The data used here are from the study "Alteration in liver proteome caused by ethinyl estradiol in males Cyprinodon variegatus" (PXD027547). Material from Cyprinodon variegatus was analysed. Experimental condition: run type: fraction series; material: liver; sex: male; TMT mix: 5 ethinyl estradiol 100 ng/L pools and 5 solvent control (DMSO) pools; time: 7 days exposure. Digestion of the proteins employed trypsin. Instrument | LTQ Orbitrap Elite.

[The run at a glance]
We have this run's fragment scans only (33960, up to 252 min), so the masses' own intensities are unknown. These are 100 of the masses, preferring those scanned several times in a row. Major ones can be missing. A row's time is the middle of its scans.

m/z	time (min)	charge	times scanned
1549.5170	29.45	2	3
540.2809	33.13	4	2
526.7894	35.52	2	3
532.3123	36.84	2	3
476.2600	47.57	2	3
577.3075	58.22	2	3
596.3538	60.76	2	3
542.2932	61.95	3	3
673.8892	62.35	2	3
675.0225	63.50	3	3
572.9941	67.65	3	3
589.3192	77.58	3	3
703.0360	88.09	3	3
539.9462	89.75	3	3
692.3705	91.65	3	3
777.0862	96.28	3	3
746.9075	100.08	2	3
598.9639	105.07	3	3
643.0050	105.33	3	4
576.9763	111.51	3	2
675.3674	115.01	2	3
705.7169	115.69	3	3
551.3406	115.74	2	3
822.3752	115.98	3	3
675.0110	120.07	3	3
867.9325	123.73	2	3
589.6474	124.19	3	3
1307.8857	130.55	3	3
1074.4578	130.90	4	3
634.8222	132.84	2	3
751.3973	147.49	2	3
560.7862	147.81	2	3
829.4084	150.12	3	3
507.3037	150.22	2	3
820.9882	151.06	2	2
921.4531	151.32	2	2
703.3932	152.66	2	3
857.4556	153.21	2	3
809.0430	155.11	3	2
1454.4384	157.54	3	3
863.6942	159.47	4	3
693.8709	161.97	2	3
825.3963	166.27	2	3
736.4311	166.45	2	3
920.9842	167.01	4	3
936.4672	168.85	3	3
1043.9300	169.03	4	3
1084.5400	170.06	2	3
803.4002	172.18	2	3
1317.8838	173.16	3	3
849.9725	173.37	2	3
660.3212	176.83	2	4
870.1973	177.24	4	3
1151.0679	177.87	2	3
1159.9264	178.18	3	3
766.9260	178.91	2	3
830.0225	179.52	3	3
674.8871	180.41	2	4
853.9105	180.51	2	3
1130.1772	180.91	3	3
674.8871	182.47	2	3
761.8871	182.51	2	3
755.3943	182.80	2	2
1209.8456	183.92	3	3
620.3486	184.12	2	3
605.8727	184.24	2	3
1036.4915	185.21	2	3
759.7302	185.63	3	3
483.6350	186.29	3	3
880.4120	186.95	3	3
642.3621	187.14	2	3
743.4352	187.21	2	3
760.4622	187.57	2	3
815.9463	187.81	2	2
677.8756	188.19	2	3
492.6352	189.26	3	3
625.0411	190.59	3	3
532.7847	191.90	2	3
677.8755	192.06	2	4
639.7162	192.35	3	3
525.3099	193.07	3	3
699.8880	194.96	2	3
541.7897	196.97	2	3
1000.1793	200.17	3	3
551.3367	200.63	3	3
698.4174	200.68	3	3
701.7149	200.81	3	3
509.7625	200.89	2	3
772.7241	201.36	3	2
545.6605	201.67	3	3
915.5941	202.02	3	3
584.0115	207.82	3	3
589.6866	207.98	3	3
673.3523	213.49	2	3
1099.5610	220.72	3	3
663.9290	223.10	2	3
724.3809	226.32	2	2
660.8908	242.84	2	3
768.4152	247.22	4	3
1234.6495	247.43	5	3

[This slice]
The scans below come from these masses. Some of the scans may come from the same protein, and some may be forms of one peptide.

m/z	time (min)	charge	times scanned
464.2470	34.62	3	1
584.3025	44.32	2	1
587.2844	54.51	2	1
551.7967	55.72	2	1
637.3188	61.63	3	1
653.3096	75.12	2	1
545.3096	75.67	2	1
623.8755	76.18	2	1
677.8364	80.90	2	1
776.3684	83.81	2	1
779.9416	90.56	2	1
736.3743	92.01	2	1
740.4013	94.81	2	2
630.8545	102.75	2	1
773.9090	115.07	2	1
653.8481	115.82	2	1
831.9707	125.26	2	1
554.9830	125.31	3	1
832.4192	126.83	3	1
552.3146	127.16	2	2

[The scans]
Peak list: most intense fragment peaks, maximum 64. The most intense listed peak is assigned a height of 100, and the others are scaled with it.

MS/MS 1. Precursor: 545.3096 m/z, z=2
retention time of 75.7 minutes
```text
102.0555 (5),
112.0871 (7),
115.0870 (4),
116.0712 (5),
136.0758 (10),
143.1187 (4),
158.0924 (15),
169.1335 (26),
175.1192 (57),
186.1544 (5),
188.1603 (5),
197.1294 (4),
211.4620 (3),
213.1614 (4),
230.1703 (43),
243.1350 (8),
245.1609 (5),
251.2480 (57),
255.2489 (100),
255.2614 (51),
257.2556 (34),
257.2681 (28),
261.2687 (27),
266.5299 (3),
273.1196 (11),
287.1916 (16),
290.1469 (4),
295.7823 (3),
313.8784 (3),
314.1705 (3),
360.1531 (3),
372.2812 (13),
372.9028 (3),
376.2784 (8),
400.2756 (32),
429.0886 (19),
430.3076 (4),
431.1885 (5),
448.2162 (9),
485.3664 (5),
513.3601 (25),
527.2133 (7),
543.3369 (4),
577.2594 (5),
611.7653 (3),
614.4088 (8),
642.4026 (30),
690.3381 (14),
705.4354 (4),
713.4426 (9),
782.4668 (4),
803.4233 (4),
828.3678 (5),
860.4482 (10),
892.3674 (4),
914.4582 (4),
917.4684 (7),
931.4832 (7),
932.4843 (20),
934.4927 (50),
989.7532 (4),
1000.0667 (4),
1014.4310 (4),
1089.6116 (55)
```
Sequence: [TMT6plex]-GILEASDR
Estimated confidence: near certain, 99%
Source protein: Uridine 5'-monophosphate synthase (A0A3Q2DVQ9)
Annotation: 175.1192 y1, 290.1469 y2, 448.2162 y4, 577.2594 y5, 690.3381 y6, 803.4233 y7, 287.1916 b1, 400.2756 b2, 513.3601 b3, 642.4026 b4, 713.4426 b5, 158.0924 y1-NH3, 273.1196 y2-NH3, 360.1531 y3-NH3, 431.1885 y4-NH3, 782.4668 b6-H2O, 372.2812 a2, 485.3664 a3, 614.4088 a4, 1089.6116 precursor, 314.1705 internal LEA, 102.0555 imm. E, 112.0871 imm. R-NH3, 230.1703 cleaved tag

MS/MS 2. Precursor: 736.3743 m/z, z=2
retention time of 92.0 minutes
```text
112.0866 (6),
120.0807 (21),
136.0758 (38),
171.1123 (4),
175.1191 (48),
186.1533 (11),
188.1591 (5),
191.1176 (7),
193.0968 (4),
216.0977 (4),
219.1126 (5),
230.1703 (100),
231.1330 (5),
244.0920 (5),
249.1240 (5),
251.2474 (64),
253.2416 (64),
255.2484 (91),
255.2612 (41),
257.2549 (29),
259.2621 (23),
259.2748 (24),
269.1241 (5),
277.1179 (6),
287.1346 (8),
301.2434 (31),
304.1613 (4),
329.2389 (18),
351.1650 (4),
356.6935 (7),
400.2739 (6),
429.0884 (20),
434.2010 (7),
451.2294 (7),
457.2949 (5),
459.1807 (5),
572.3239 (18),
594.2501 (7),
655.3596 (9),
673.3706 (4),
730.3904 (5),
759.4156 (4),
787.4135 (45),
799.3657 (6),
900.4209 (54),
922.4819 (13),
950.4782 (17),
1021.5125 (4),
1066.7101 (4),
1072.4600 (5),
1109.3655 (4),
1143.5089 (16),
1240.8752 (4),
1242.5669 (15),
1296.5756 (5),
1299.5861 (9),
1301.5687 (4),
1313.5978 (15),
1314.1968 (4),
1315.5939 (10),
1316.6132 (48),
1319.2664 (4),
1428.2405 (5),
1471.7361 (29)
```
Sequence: [TMT6plex]-VAGDTGGYAFER
Estimated confidence: near certain, 99%
Source protein: RNA binding motif protein 4.1 (A0A3Q2EG00)
Annotation: 175.1191 y1, 304.1613 y2, 451.2294 y3, 799.3657 y7, 900.4209 y8, 1072.4600 y10, 1143.5089 y11, 329.2389 b1, 400.2739 b2, 457.2949 b3, 572.3239 b4, 673.3706 b5, 730.3904 b6, 787.4135 b7, 950.4782 b8, 1021.5125 b9, 287.1346 y2-NH3, 434.2010 y3-NH3, 655.3596 b5-H2O, 301.2434 a1, 759.4156 a7, 922.4819 a8, 1471.7361 precursor, 216.0977 internal TGG, 244.0920 internal AGD, 112.0866 imm. R-NH3, 120.0807 imm. F, 136.0758 imm. Y, 230.1703 cleaved tag

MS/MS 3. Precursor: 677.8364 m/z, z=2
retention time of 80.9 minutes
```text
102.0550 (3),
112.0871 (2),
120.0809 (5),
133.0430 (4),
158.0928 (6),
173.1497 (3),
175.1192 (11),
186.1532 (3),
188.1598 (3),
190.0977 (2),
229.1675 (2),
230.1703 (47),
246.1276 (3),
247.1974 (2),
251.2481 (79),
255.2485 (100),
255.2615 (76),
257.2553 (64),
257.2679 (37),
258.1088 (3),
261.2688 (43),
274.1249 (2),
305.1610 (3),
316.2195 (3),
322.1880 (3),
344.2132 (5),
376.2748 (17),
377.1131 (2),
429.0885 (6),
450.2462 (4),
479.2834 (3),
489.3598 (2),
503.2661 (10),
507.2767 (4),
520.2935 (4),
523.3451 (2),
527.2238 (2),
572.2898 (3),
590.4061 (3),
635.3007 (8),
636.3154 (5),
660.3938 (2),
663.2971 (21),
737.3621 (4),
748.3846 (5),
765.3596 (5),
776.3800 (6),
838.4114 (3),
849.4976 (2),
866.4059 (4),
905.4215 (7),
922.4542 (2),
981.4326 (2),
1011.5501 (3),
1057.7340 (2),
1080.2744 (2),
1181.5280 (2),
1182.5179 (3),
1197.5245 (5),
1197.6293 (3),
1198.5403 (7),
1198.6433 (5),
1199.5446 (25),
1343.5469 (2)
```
Sequence: [TMT6plex]-GSEC[Carbamidomethyl]IEQFR
Estimated confidence: very likely, 90%
Source protein: Coiled-coil-helix-coiled-coil-helix domain containing 4a (A0A3Q2EKF7)
Annotation: 175.1192 y1, 322.1880 y2, 450.2462 y3, 503.2661 b3, 663.2971 b4, 776.3800 b5, 905.4215 b6, 158.0928 y1-NH3, 305.1610 y2-NH3, 635.3007 a4, 748.3846 a5, 102.0550 imm. E, 112.0871 imm. R-NH3, 120.0809 imm. F, 133.0430 imm. C(cam), 230.1703 cleaved tag

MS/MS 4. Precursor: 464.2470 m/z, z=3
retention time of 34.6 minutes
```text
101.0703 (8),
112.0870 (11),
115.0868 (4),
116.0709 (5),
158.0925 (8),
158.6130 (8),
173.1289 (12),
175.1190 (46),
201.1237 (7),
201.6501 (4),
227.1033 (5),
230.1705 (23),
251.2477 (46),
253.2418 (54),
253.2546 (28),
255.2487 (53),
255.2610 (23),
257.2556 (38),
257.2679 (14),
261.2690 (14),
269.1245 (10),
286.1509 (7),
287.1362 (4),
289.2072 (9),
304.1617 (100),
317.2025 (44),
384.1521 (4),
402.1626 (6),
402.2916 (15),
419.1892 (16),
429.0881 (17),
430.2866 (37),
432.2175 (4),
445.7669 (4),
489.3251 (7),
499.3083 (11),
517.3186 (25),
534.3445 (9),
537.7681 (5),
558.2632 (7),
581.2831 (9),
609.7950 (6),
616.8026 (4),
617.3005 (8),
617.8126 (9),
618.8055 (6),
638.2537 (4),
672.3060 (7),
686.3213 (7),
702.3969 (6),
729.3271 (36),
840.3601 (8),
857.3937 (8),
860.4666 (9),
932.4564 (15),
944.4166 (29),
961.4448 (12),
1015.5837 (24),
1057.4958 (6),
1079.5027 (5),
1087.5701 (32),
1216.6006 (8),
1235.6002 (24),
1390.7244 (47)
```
Sequence: [TMT6plex]-SLSQGNRDER
Estimated confidence: near certain, 99%
Source protein: Annexin (A0A3Q2DJ31)
Annotation: 175.1190 y1, 304.1617 y2, 419.1892 y3, 961.4448 y8, 537.7681 y9^2+, 317.2025 b1, 430.2866 b2, 517.3186 b3, 702.3969 b5, 1087.5701 b8, 158.0925 y1-NH3, 286.1509 y2-H2O, 287.1362 y2-NH3, 402.1626 y3-NH3, 558.2632 y4-NH3, 672.3060 y5-NH3, 729.3271 y6-NH3, 857.3937 y7-NH3, 944.4166 y8-NH3, 1057.4958 y9-NH3, 499.3083 b3-H2O, 289.2072 a1, 402.2916 a2, 489.3251 a3, 1390.7244 precursor, 173.1289 internal LS-CO, 201.1237 internal LS, 101.0703 imm. Q, 112.0870 imm. R-NH3, 230.1705 cleaved tag

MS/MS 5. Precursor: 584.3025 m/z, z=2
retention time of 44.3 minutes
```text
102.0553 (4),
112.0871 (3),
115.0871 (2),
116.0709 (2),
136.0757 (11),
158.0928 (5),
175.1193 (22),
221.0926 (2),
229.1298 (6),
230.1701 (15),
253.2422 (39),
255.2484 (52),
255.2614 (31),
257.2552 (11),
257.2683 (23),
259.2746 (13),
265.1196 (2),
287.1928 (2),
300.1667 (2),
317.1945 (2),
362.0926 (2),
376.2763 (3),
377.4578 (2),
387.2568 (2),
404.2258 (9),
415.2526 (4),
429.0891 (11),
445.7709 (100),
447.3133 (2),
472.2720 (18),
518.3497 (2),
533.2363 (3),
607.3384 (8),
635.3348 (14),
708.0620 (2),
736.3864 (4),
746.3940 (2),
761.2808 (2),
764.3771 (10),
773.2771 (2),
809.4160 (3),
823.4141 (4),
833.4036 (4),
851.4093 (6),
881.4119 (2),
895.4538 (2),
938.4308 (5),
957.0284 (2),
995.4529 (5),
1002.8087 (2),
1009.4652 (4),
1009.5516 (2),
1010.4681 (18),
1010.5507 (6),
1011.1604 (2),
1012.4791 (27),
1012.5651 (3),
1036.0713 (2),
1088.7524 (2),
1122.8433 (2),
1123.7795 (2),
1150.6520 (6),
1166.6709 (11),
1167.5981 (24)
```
Sequence: [TMT6plex]-GGAGYESAAR
Estimated confidence: near certain, 99%
Source protein: RNA binding motif protein 4.1 (A0A3Q2EG00)
Annotation: 175.1193 y1, 317.1945 y3, 404.2258 y4, 881.4119 y9, 287.1928 b1, 415.2526 b3, 472.2720 b4, 635.3348 b5, 764.3771 b6, 851.4093 b7, 158.0928 y1-NH3, 229.1298 y2-NH3, 300.1667 y3-NH3, 833.4036 b7-H2O, 387.2568 a3, 607.3384 a5, 736.3864 a6, 823.4141 a7, 1167.5981 precursor, 102.0553 imm. E, 112.0871 imm. R-NH3, 136.0757 imm. Y, 230.1701 cleaved tag

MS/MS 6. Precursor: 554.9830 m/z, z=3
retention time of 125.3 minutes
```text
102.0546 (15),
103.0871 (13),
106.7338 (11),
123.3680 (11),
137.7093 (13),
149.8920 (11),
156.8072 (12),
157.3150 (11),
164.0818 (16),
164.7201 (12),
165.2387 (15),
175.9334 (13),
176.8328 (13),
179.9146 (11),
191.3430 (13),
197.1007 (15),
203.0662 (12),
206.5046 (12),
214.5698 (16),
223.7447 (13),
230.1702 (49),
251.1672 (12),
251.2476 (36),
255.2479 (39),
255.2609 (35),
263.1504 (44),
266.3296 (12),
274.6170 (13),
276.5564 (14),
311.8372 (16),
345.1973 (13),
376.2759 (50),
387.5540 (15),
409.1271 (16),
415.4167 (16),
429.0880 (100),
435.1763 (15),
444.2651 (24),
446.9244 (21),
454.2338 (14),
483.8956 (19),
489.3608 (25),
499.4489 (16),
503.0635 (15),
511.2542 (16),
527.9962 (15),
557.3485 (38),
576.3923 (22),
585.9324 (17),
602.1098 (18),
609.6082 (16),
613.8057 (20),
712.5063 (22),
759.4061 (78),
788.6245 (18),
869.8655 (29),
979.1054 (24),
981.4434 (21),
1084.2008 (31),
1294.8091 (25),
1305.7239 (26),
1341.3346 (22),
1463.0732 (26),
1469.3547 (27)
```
Sequence: [TMT6plex]-DVLSDAEQSLK[TMT6plex]
Estimated confidence: near certain, 99%
Source protein: Cytochrome c oxidase subunit 4 (A0A3Q2GGP2)
Annotation: 376.2759 y1, 489.3608 y2, 576.3923 y3, 345.1973 b1, 444.2651 b2, 557.3485 b3, 759.4061 b5, 102.0546 imm. E, 230.1702 cleaved tag

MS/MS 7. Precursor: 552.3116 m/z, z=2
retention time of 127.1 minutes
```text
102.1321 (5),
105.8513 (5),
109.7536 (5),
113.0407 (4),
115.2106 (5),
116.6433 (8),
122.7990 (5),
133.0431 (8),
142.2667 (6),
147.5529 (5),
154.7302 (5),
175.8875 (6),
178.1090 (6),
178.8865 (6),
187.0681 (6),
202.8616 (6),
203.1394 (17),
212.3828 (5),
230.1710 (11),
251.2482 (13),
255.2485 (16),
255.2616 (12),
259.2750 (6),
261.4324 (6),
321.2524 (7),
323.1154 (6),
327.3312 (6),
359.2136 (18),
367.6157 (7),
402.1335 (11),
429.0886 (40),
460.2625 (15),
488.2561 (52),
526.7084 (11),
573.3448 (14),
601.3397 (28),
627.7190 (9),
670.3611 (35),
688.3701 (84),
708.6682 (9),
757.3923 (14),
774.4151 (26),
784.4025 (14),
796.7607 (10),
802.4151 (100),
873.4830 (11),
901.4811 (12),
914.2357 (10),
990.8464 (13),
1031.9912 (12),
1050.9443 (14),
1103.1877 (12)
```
Sequence: [TMT6plex]-EELSNVLA
Estimated confidence: near certain, 99%
Source protein: 60S ribosomal protein L36 (A0A3Q2CXX2)
Annotation: 203.1394 y2, 359.2136 b1, 488.2561 b2, 601.3397 b3, 688.3701 b4, 802.4151 b5, 901.4811 b6, 670.3611 b4-H2O, 784.4025 b5-H2O, 460.2625 a2, 573.3448 a3, 774.4151 a5, 873.4830 a6, 230.1710 cleaved tag

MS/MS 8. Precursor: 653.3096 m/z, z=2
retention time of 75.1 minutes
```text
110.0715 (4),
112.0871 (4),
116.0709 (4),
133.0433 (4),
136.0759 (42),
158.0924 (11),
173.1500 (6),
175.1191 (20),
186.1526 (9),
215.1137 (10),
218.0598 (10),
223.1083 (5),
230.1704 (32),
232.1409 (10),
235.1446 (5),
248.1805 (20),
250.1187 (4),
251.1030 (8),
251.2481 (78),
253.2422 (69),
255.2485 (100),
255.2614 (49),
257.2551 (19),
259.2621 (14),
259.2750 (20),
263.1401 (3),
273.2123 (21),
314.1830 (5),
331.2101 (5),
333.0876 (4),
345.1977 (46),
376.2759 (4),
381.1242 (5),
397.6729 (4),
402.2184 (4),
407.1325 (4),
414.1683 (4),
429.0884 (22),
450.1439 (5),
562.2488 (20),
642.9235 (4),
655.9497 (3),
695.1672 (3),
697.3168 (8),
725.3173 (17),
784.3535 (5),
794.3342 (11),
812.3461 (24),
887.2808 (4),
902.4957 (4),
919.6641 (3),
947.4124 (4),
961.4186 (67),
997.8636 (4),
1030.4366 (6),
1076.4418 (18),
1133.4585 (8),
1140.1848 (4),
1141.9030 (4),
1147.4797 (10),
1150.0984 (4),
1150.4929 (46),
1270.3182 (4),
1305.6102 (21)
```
Sequence: [TMT6plex]-N[Deamidated]GC[Carbamidomethyl]YSYVGR
Estimated confidence: near certain, 99%
Source protein: Metalloendopeptidase (A0A3Q2E5K7)
Annotation: 175.1191 y1, 232.1409 y2, 331.2101 y3, 961.4186 y8, 345.1977 b1, 402.2184 b2, 562.2488 b3, 725.3173 b4, 812.3461 b5, 158.0924 y1-NH3, 215.1137 y2-NH3, 314.1830 y3-NH3, 794.3342 b5-H2O, 697.3168 a4, 784.3535 a5, 1305.6102 precursor, 381.1242 internal GC[Carbamidomethyl]Y, 414.1683 internal YSY, 112.0871 imm. R-NH3, 133.0433 imm. C(cam), 136.0759 imm. Y, 230.1704 cleaved tag

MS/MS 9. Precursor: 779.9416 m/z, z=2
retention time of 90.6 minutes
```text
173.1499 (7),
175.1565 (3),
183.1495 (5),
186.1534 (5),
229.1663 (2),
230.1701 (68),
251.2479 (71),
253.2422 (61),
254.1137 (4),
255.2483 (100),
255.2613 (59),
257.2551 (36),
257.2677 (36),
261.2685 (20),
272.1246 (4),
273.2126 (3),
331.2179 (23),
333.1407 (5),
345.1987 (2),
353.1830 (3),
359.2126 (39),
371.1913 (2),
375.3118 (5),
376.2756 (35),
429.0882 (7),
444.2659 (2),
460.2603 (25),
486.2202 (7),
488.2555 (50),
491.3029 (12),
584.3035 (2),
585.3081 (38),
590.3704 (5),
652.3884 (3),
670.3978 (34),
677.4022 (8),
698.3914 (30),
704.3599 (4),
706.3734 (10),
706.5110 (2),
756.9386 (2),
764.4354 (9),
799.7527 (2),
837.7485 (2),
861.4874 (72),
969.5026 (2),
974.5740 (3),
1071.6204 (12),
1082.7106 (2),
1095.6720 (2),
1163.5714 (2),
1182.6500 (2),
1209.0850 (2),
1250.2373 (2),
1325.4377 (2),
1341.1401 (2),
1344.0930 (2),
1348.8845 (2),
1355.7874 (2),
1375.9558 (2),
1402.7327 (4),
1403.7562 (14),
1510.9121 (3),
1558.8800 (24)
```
Sequence: [TMT6plex]-EEPIPSSVDK[TMT6plex]
Estimated confidence: near certain, 99%
Source protein: inorganic diphosphatase (A0A3Q2E7E2)
Annotation: 376.2756 y1, 491.3029 y2, 590.3704 y3, 677.4022 y4, 764.4354 y5, 861.4874 y6, 974.5740 y7, 1071.6204 y8, 359.2126 b1, 488.2555 b2, 585.3081 b3, 698.3914 b4, 969.5026 b7, 1182.6500 y9-H2O, 331.2179 a1, 460.2603 a2, 670.3978 a4, 1558.8800 precursor, 254.1137 internal PSS-H2O, 272.1246 internal PSS, 371.1913 internal PSSV, 486.2202 internal PSSVD, 230.1701 cleaved tag

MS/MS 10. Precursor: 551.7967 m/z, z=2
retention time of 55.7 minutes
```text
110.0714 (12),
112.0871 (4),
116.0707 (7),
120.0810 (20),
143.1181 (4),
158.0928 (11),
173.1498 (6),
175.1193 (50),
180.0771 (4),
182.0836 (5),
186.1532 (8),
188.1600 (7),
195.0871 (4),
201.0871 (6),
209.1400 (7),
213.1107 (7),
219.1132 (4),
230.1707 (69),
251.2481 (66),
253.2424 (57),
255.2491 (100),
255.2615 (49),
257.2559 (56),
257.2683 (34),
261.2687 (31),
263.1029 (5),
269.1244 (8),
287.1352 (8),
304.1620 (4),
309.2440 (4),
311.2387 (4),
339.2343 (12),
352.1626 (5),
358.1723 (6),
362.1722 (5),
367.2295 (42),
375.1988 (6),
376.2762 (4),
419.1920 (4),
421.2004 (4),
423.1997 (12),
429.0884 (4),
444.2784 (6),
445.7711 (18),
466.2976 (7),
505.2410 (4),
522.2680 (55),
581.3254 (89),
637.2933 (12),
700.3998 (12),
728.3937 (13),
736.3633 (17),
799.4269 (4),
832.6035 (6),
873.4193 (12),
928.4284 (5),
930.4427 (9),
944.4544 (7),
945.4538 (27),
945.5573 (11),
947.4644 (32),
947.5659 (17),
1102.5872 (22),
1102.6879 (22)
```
Sequence: [TMT6plex]-HVDFAER
Estimated confidence: near certain, 99%
Source protein: Large ribosomal subunit protein uL2 (A0A3Q2GL56)
Annotation: 175.1193 y1, 304.1620 y2, 375.1988 y3, 522.2680 y4, 637.2933 y5, 736.3633 y6, 367.2295 b1, 466.2976 b2, 581.3254 b3, 728.3937 b4, 799.4269 b5, 158.0928 y1-NH3, 287.1352 y2-NH3, 358.1723 y3-NH3, 505.2410 y4-NH3, 339.2343 a1, 700.3998 a4, 1102.5872 precursor, 362.1722 internal VDF, 110.0714 imm. H, 112.0871 imm. R-NH3, 120.0810 imm. F, 230.1707 cleaved tag

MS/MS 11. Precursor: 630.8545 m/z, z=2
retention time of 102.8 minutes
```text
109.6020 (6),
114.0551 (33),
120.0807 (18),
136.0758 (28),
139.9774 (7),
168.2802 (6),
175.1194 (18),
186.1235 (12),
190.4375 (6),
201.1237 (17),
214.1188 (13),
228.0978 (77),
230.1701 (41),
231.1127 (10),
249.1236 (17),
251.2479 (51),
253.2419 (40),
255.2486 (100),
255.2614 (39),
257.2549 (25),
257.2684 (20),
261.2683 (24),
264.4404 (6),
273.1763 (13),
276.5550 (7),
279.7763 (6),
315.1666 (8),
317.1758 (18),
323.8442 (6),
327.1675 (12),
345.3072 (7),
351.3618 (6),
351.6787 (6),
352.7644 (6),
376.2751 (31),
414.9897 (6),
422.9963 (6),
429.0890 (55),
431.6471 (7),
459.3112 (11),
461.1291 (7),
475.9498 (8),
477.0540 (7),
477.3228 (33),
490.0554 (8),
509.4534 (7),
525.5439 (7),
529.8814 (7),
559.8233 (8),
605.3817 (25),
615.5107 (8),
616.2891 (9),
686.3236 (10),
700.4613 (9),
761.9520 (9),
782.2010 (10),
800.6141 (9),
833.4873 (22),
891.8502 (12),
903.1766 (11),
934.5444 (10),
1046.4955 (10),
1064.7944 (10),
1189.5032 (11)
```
Sequence: [Acetyl]-ANVTDLQTK[TMT6plex]
Estimated confidence: near certain, 99%
Source protein: Protein phosphatase 1 regulatory subunit 21 (A0A3Q2CLG7)
Annotation: 376.2751 y1, 477.3228 y2, 605.3817 y3, 833.4873 y5, 934.5444 y6, 114.0551 b1, 228.0978 b2, 327.1675 b3, 459.3112 y2-H2O, 700.4613 y4-H2O, 315.1666 internal NVT, 230.1701 cleaved tag

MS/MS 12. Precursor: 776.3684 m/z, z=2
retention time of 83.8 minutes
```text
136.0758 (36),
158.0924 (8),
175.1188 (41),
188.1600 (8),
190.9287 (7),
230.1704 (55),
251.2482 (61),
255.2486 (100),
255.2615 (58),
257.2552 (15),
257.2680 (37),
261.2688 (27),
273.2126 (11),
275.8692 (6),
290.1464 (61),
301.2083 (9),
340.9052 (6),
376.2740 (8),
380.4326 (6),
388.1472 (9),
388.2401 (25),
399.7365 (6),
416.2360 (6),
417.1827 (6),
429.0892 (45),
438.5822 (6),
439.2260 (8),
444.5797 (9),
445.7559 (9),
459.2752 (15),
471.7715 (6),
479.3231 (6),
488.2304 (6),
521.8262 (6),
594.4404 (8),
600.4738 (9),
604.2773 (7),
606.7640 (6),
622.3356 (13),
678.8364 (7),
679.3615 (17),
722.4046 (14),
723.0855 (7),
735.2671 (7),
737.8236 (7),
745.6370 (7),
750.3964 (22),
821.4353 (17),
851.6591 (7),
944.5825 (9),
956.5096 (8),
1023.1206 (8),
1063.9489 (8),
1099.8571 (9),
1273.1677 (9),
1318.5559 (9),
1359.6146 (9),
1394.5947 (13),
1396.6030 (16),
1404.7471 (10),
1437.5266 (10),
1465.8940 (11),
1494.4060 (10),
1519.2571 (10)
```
Sequence: [TMT6plex]-ASAYGAAYYDDR
Estimated confidence: near certain, 99%
Source protein: RNA binding motif protein 4.1 (A0A3Q2EG00)
Annotation: 175.1188 y1, 290.1464 y2, 301.2083 b1, 388.2401 b2, 459.2752 b3, 622.3356 b4, 679.3615 b5, 750.3964 b6, 821.4353 b7, 158.0924 y1-NH3, 388.1472 y3-NH3, 1359.6146 b11-H2O, 273.2126 a1, 722.4046 a6, 136.0758 imm. Y, 230.1704 cleaved tag

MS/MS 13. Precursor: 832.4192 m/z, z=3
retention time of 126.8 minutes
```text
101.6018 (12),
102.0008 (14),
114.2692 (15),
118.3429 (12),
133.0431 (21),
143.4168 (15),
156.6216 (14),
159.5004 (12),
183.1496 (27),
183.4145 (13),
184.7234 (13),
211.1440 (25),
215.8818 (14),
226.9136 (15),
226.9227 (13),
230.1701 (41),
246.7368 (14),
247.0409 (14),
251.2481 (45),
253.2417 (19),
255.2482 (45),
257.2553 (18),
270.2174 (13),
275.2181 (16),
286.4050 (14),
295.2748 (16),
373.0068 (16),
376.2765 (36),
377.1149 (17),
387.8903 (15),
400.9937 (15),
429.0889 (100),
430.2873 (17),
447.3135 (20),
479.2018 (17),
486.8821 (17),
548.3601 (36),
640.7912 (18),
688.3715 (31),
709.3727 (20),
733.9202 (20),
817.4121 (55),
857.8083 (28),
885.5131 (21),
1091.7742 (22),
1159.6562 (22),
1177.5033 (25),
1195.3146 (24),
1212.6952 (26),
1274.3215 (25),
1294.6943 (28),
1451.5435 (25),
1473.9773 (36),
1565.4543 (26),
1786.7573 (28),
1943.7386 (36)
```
Sequence: [TMT6plex]-SLEEEC[Carbamidomethyl]EAPLC[Carbamidomethyl]TDALTAK[TMT6plex]
Estimated confidence: very likely, 90%
Source protein: Protein phosphatase 1 regulatory subunit 21 (A0A3Q2CLG7)
Annotation: 376.2765 y1, 447.3135 y2, 548.3601 y3, 430.2873 b2, 688.3715 b4, 817.4121 b5, 133.0431 imm. C(cam), 230.1701 cleaved tag

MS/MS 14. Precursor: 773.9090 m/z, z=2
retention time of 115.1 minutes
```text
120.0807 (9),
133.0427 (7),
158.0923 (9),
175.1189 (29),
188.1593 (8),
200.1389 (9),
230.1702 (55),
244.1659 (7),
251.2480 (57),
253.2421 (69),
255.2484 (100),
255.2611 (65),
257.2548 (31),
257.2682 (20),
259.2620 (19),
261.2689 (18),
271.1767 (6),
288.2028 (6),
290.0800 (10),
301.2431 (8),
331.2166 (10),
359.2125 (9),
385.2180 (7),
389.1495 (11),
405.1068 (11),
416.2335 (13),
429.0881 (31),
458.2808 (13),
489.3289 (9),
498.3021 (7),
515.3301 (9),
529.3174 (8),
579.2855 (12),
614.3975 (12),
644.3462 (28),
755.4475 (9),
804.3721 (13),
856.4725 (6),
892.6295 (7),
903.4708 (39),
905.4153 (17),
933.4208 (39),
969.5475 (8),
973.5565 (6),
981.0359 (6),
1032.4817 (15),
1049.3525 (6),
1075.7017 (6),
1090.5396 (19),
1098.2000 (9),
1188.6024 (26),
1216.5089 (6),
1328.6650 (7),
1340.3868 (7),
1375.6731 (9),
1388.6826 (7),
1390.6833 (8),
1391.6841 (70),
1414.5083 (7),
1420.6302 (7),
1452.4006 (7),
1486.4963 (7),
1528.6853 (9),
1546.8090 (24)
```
Sequence: [TMT6plex]-EGIDC[Carbamidomethyl]EVINLR
Estimated confidence: near certain, 99%
Source protein: Pyruvate dehydrogenase E1 component subunit beta (A0A3Q2DJD7)
Annotation: 175.1189 y1, 288.2028 y2, 515.3301 y4, 614.3975 y5, 903.4708 y7, 1188.6024 y10, 359.2125 b1, 416.2335 b2, 529.3174 b3, 644.3462 b4, 804.3721 b5, 933.4208 b6, 1032.4817 b7, 158.0923 y1-NH3, 271.1767 y2-NH3, 385.2180 y3-NH3, 498.3021 y4-NH3, 331.2166 a1, 1546.8090 precursor, 389.1495 internal IDC[Carbamidomethyl], 405.1068 internal DC[Carbamidomethyl]E, 133.0427 imm. C(cam), 230.1702 cleaved tag

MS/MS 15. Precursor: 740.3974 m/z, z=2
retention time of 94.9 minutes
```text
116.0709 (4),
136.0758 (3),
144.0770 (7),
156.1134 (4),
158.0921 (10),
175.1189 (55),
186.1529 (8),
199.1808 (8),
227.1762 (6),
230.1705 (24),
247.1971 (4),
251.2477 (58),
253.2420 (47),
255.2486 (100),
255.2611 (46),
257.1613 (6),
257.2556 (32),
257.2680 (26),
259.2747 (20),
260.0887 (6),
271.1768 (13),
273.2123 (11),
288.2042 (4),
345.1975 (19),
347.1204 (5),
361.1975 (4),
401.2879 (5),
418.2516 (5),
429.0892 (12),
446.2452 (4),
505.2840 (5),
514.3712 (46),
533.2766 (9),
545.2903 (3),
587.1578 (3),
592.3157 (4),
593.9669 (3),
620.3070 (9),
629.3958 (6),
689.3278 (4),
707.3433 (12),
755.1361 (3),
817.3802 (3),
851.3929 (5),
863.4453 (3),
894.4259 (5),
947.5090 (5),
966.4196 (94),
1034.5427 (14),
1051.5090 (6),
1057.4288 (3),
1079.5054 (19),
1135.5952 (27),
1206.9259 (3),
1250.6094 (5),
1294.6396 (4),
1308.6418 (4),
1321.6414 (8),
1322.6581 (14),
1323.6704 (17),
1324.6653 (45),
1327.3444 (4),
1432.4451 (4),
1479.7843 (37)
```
Sequence: [TMT6plex]-DTSSSSGDLLLR
Estimated confidence: near certain, 99%
Source protein: Mannose-6-phosphate isomerase (A0A3Q2C7M4)
Annotation: 175.1189 y1, 288.2042 y2, 401.2879 y3, 514.3712 y4, 629.3958 y5, 947.5090 y9, 1034.5427 y10, 1135.5952 y11, 345.1975 b1, 446.2452 b2, 533.2766 b3, 620.3070 b4, 707.3433 b5, 851.3929 b7, 966.4196 b8, 1079.5054 b9, 158.0921 y1-NH3, 271.1768 y2-NH3, 689.3278 b5-H2O, 418.2516 a2, 505.2840 a3, 592.3157 a4, 1051.5090 a9, 1479.7843 precursor, 260.0887 internal SGD, 347.1204 internal SSGD, 230.1705 cleaved tag

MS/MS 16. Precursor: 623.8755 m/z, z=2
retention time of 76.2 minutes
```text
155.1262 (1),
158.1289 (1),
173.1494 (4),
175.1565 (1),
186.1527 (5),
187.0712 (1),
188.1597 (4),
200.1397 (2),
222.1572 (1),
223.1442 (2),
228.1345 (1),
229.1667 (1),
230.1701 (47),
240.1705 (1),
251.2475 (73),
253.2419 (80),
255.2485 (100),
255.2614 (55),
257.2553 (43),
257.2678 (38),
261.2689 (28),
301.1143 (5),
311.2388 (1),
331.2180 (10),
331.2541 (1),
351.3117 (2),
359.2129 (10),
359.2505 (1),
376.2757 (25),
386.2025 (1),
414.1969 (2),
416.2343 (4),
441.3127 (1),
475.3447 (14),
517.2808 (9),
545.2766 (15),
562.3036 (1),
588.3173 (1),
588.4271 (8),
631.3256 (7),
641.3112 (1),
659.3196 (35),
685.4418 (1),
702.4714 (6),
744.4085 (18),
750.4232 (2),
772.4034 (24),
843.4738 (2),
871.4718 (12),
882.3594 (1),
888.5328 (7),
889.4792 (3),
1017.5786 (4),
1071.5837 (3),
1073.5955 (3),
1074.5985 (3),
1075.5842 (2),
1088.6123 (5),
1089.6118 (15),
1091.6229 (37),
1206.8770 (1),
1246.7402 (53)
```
Sequence: [TMT6plex]-EGENLVK[TMT6plex]
Estimated confidence: near certain, 99%
Source protein: Sterol carrier protein 2 (A0A3Q2CYW3)
Annotation: 376.2757 y1, 475.3447 y2, 588.4271 y3, 702.4714 y4, 888.5328 y6, 359.2129 b1, 416.2343 b2, 545.2766 b3, 659.3196 b4, 772.4034 b5, 871.4718 b6, 359.2505 y1-NH3, 685.4418 y4-NH3, 641.3112 b4-H2O, 331.2180 a1, 517.2808 a3, 631.3256 a4, 744.4085 a5, 843.4738 a6, 1246.7402 precursor, 301.1143 internal GEN, 414.1969 internal GENL, 230.1701 cleaved tag

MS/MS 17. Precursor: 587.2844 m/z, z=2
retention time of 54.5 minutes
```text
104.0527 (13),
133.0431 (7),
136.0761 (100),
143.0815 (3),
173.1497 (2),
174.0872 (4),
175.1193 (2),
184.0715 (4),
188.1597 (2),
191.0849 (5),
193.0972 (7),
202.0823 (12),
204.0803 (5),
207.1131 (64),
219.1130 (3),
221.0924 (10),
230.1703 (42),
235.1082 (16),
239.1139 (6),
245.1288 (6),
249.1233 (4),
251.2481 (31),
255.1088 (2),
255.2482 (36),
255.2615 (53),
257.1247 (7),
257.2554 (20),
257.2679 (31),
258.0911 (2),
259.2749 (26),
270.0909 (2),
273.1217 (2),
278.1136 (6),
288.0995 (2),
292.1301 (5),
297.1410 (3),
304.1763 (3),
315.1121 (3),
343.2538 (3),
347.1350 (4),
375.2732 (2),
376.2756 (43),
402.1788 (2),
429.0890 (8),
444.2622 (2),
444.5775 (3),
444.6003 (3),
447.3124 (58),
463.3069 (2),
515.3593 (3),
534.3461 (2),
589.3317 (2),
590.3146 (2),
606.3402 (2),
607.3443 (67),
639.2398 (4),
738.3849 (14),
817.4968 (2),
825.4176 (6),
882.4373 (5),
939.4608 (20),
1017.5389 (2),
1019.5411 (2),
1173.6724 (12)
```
Sequence: AYGGSMC[Carbamidomethyl]AK[TMT6plex]
Estimated confidence: near certain, 99%
Source protein: Large ribosomal subunit protein eL34 (A0A3Q2D6G0)
Annotation: 376.2756 y1, 447.3124 y2, 607.3443 y3, 738.3849 y4, 825.4176 y5, 882.4373 y6, 939.4608 y7, 235.1082 b2, 292.1301 b3, 589.3317 y3-H2O, 590.3146 y3-NH3, 207.1131 a2, 184.0715 internal GGS-H2O, 193.0972 internal YG-CO, 202.0823 internal GGS, 221.0924 internal YG, 278.1136 internal YGG, 104.0527 imm. M, 133.0431 imm. C(cam), 136.0761 imm. Y, 230.1703 cleaved tag

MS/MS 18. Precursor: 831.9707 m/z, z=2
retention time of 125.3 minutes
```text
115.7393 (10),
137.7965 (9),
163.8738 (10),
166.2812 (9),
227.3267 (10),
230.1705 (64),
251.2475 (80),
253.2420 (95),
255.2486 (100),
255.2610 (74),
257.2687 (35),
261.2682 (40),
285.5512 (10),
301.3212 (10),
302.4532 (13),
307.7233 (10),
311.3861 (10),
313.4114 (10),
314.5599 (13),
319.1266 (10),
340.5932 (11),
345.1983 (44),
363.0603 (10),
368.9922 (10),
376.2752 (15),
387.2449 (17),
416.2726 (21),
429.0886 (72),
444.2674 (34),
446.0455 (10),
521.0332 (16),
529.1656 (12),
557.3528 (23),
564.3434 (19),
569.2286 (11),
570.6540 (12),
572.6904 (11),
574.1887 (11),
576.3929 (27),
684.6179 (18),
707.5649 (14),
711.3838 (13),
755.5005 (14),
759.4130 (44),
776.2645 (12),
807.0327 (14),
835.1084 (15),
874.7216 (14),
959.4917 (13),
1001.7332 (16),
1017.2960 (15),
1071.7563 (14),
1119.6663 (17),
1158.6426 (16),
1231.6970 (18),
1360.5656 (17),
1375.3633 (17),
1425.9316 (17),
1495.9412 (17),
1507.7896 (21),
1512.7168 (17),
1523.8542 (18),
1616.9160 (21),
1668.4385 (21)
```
The same neutral mass as scan 6, at another charge and at about the same time. Shared peaks include that scan's b1, b2, b3, b5, y1 and y3.
Sequence: [TMT6plex]-DVLSDAEQSLK[TMT6plex]
Estimated confidence: near certain, 99%
Source protein: Cytochrome c oxidase subunit 4 (A0A3Q2GGP2)
Annotation: 376.2752 y1, 576.3929 y3, 345.1983 b1, 444.2674 b2, 557.3528 b3, 759.4130 b5, 959.4917 b7, 416.2726 a2, 230.1705 cleaved tag

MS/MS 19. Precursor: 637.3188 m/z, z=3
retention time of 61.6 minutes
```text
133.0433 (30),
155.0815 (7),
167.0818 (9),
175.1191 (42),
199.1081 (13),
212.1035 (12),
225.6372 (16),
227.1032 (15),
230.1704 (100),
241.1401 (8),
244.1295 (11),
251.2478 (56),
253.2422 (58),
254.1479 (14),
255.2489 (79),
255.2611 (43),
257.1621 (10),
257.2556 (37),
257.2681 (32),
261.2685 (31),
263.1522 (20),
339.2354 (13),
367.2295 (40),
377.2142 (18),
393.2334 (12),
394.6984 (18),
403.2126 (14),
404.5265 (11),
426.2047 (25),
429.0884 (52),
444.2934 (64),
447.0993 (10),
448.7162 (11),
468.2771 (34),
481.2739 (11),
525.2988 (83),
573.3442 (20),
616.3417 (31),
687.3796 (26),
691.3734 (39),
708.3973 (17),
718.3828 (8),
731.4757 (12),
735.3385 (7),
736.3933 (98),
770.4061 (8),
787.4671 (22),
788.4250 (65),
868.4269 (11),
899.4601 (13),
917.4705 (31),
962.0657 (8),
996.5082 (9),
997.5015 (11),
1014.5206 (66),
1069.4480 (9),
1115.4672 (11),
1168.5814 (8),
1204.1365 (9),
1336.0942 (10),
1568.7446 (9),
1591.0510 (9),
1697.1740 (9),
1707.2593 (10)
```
Sequence: [TMT6plex]-HTGPNC[Carbamidomethyl]PETAGDGLVR
Estimated confidence: near certain, 99%
Source protein: Heterogeneous nuclear ribonucleoprotein H1 (A0A3Q2D067)
Annotation: 175.1191 y1, 444.2934 y4, 616.3417 y6, 687.3796 y7, 788.4250 y8, 917.4705 y9, 1014.5206 y10, 367.2295 b1, 468.2771 b2, 525.2988 b3, 263.1522 b3^2+, 736.3933 b5, 448.7162 b6^2+, 257.1621 y2-NH3, 899.4601 y9-H2O, 996.5082 y10-H2O, 997.5015 y10-NH3, 225.6372 b2-H2O^2+, 254.1479 b3-H2O^2+, 718.3828 b5-H2O, 339.2354 a1, 708.3973 a5, 155.0815 internal GP, 199.1081 internal PE-CO, 212.1035 internal PN, 227.1032 internal PE, 133.0433 imm. C(cam), 230.1704 cleaved tag

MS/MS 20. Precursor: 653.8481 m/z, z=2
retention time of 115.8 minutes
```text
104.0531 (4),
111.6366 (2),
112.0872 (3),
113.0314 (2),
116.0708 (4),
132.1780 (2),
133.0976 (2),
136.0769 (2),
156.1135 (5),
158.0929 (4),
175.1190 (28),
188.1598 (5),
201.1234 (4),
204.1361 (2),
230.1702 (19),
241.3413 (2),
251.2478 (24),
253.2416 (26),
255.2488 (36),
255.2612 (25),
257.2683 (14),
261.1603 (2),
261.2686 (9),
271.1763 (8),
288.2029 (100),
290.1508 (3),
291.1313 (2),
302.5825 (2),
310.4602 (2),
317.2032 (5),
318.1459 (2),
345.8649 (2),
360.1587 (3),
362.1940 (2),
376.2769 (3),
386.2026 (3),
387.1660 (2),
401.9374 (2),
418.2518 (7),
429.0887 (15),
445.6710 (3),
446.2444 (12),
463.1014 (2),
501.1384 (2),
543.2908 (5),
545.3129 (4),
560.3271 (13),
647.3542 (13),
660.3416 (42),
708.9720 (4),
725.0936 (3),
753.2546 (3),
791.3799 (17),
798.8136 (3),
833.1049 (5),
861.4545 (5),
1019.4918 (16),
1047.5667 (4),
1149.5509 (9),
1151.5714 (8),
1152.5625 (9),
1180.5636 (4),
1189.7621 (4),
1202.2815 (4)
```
Sequence: [TMT6plex]-SEVDMLDIR
Estimated confidence: near certain, 99%
Source protein: Annexin (A0A3Q2DJ31)
Annotation: 175.1190 y1, 288.2029 y2, 647.3542 y5, 861.4545 y7, 317.2032 b1, 446.2444 b2, 545.3129 b3, 660.3416 b4, 791.3799 b5, 1019.4918 b7, 158.0929 y1-NH3, 271.1763 y2-NH3, 386.2026 y3-NH3, 418.2518 a2, 360.1587 internal DML, 104.0531 imm. M, 112.0872 imm. R-NH3, 230.1702 cleaved tag

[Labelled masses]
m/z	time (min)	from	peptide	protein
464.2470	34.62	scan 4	[TMT6plex]-SLSQGNRDER	Annexin (A0A3Q2DJ31)
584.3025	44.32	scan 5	[TMT6plex]-GGAGYESAAR	RNA binding motif protein 4.1 (A0A3Q2EG00)
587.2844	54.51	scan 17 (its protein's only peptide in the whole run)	AYGGSMC[Carbamidomethyl]AK[TMT6plex]	Large ribosomal subunit protein eL34 (A0A3Q2D6G0) (rests on one peptide)
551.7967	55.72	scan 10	[TMT6plex]-HVDFAER	Large ribosomal subunit protein uL2 (A0A3Q2GL56)
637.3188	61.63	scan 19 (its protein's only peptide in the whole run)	[TMT6plex]-HTGPNC[Carbamidomethyl]PETAGDGLVR	Heterogeneous nuclear ribonucleoprotein H1 (A0A3Q2D067) (rests on one peptide)
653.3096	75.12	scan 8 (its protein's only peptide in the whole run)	[TMT6plex]-N[Deamidated]GC[Carbamidomethyl]YSYVGR	Metalloendopeptidase (A0A3Q2E5K7) (rests on one peptide)
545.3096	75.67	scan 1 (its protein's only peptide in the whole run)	[TMT6plex]-GILEASDR	Uridine 5'-monophosphate synthase (A0A3Q2DVQ9) (rests on one peptide)
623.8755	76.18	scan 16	[TMT6plex]-EGENLVK[TMT6plex]	Sterol carrier protein 2 (A0A3Q2CYW3)
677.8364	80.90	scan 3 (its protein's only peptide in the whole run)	[TMT6plex]-GSEC[Carbamidomethyl]IEQFR	Coiled-coil-helix-coiled-coil-helix domain containing 4a (A0A3Q2EKF7) (rests on one peptide)
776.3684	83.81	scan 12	[TMT6plex]-ASAYGAAYYDDR	RNA binding motif protein 4.1 (A0A3Q2EG00)
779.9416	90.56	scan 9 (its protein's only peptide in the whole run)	[TMT6plex]-EEPIPSSVDK[TMT6plex]	inorganic diphosphatase (A0A3Q2E7E2) (rests on one peptide)
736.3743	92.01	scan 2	[TMT6plex]-VAGDTGGYAFER	RNA binding motif protein 4.1 (A0A3Q2EG00)
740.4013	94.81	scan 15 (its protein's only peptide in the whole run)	[TMT6plex]-DTSSSSGDLLLR	Mannose-6-phosphate isomerase (A0A3Q2C7M4) (rests on one peptide)
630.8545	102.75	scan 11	[Acetyl]-ANVTDLQTK[TMT6plex]	Protein phosphatase 1 regulatory subunit 21 (A0A3Q2CLG7)
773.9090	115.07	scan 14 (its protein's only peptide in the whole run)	[TMT6plex]-EGIDC[Carbamidomethyl]EVINLR	Pyruvate dehydrogenase E1 component subunit beta (A0A3Q2DJD7) (rests on one peptide)
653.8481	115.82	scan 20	[TMT6plex]-SEVDMLDIR	Annexin (A0A3Q2DJ31)
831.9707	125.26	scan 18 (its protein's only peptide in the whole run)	[TMT6plex]-DVLSDAEQSLK[TMT6plex]	Cytochrome c oxidase subunit 4 (A0A3Q2GGP2) (rests on one peptide)
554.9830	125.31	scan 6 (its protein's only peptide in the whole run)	[TMT6plex]-DVLSDAEQSLK[TMT6plex]	Cytochrome c oxidase subunit 4 (A0A3Q2GGP2) (rests on one peptide)
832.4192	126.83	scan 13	[TMT6plex]-SLEEEC[Carbamidomethyl]EAPLC[Carbamidomethyl]TDALTAK[TMT6plex]	Protein phosphatase 1 regulatory subunit 21 (A0A3Q2CLG7)
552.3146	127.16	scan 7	[TMT6plex]-EELSNVLA	60S ribosomal protein L36 (A0A3Q2CXX2)

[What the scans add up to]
- Scans 2, 5 and 12: 3 peptides of RNA binding motif protein 4.1 (A0A3Q2EG00). These scans cover residues 238-247, 311-322 and 376-387 of its 417 residues.
- Scans 4 and 20: 2 peptides of Annexin (A0A3Q2DJ31). These scans cover residues 337-346 and 459-467 of its 502 residues.
- Scans 11 and 13: 2 peptides of Protein phosphatase 1 regulatory subunit 21 (A0A3Q2CLG7). These scans cover residues 2-10 and 364-381 of its 785 residues.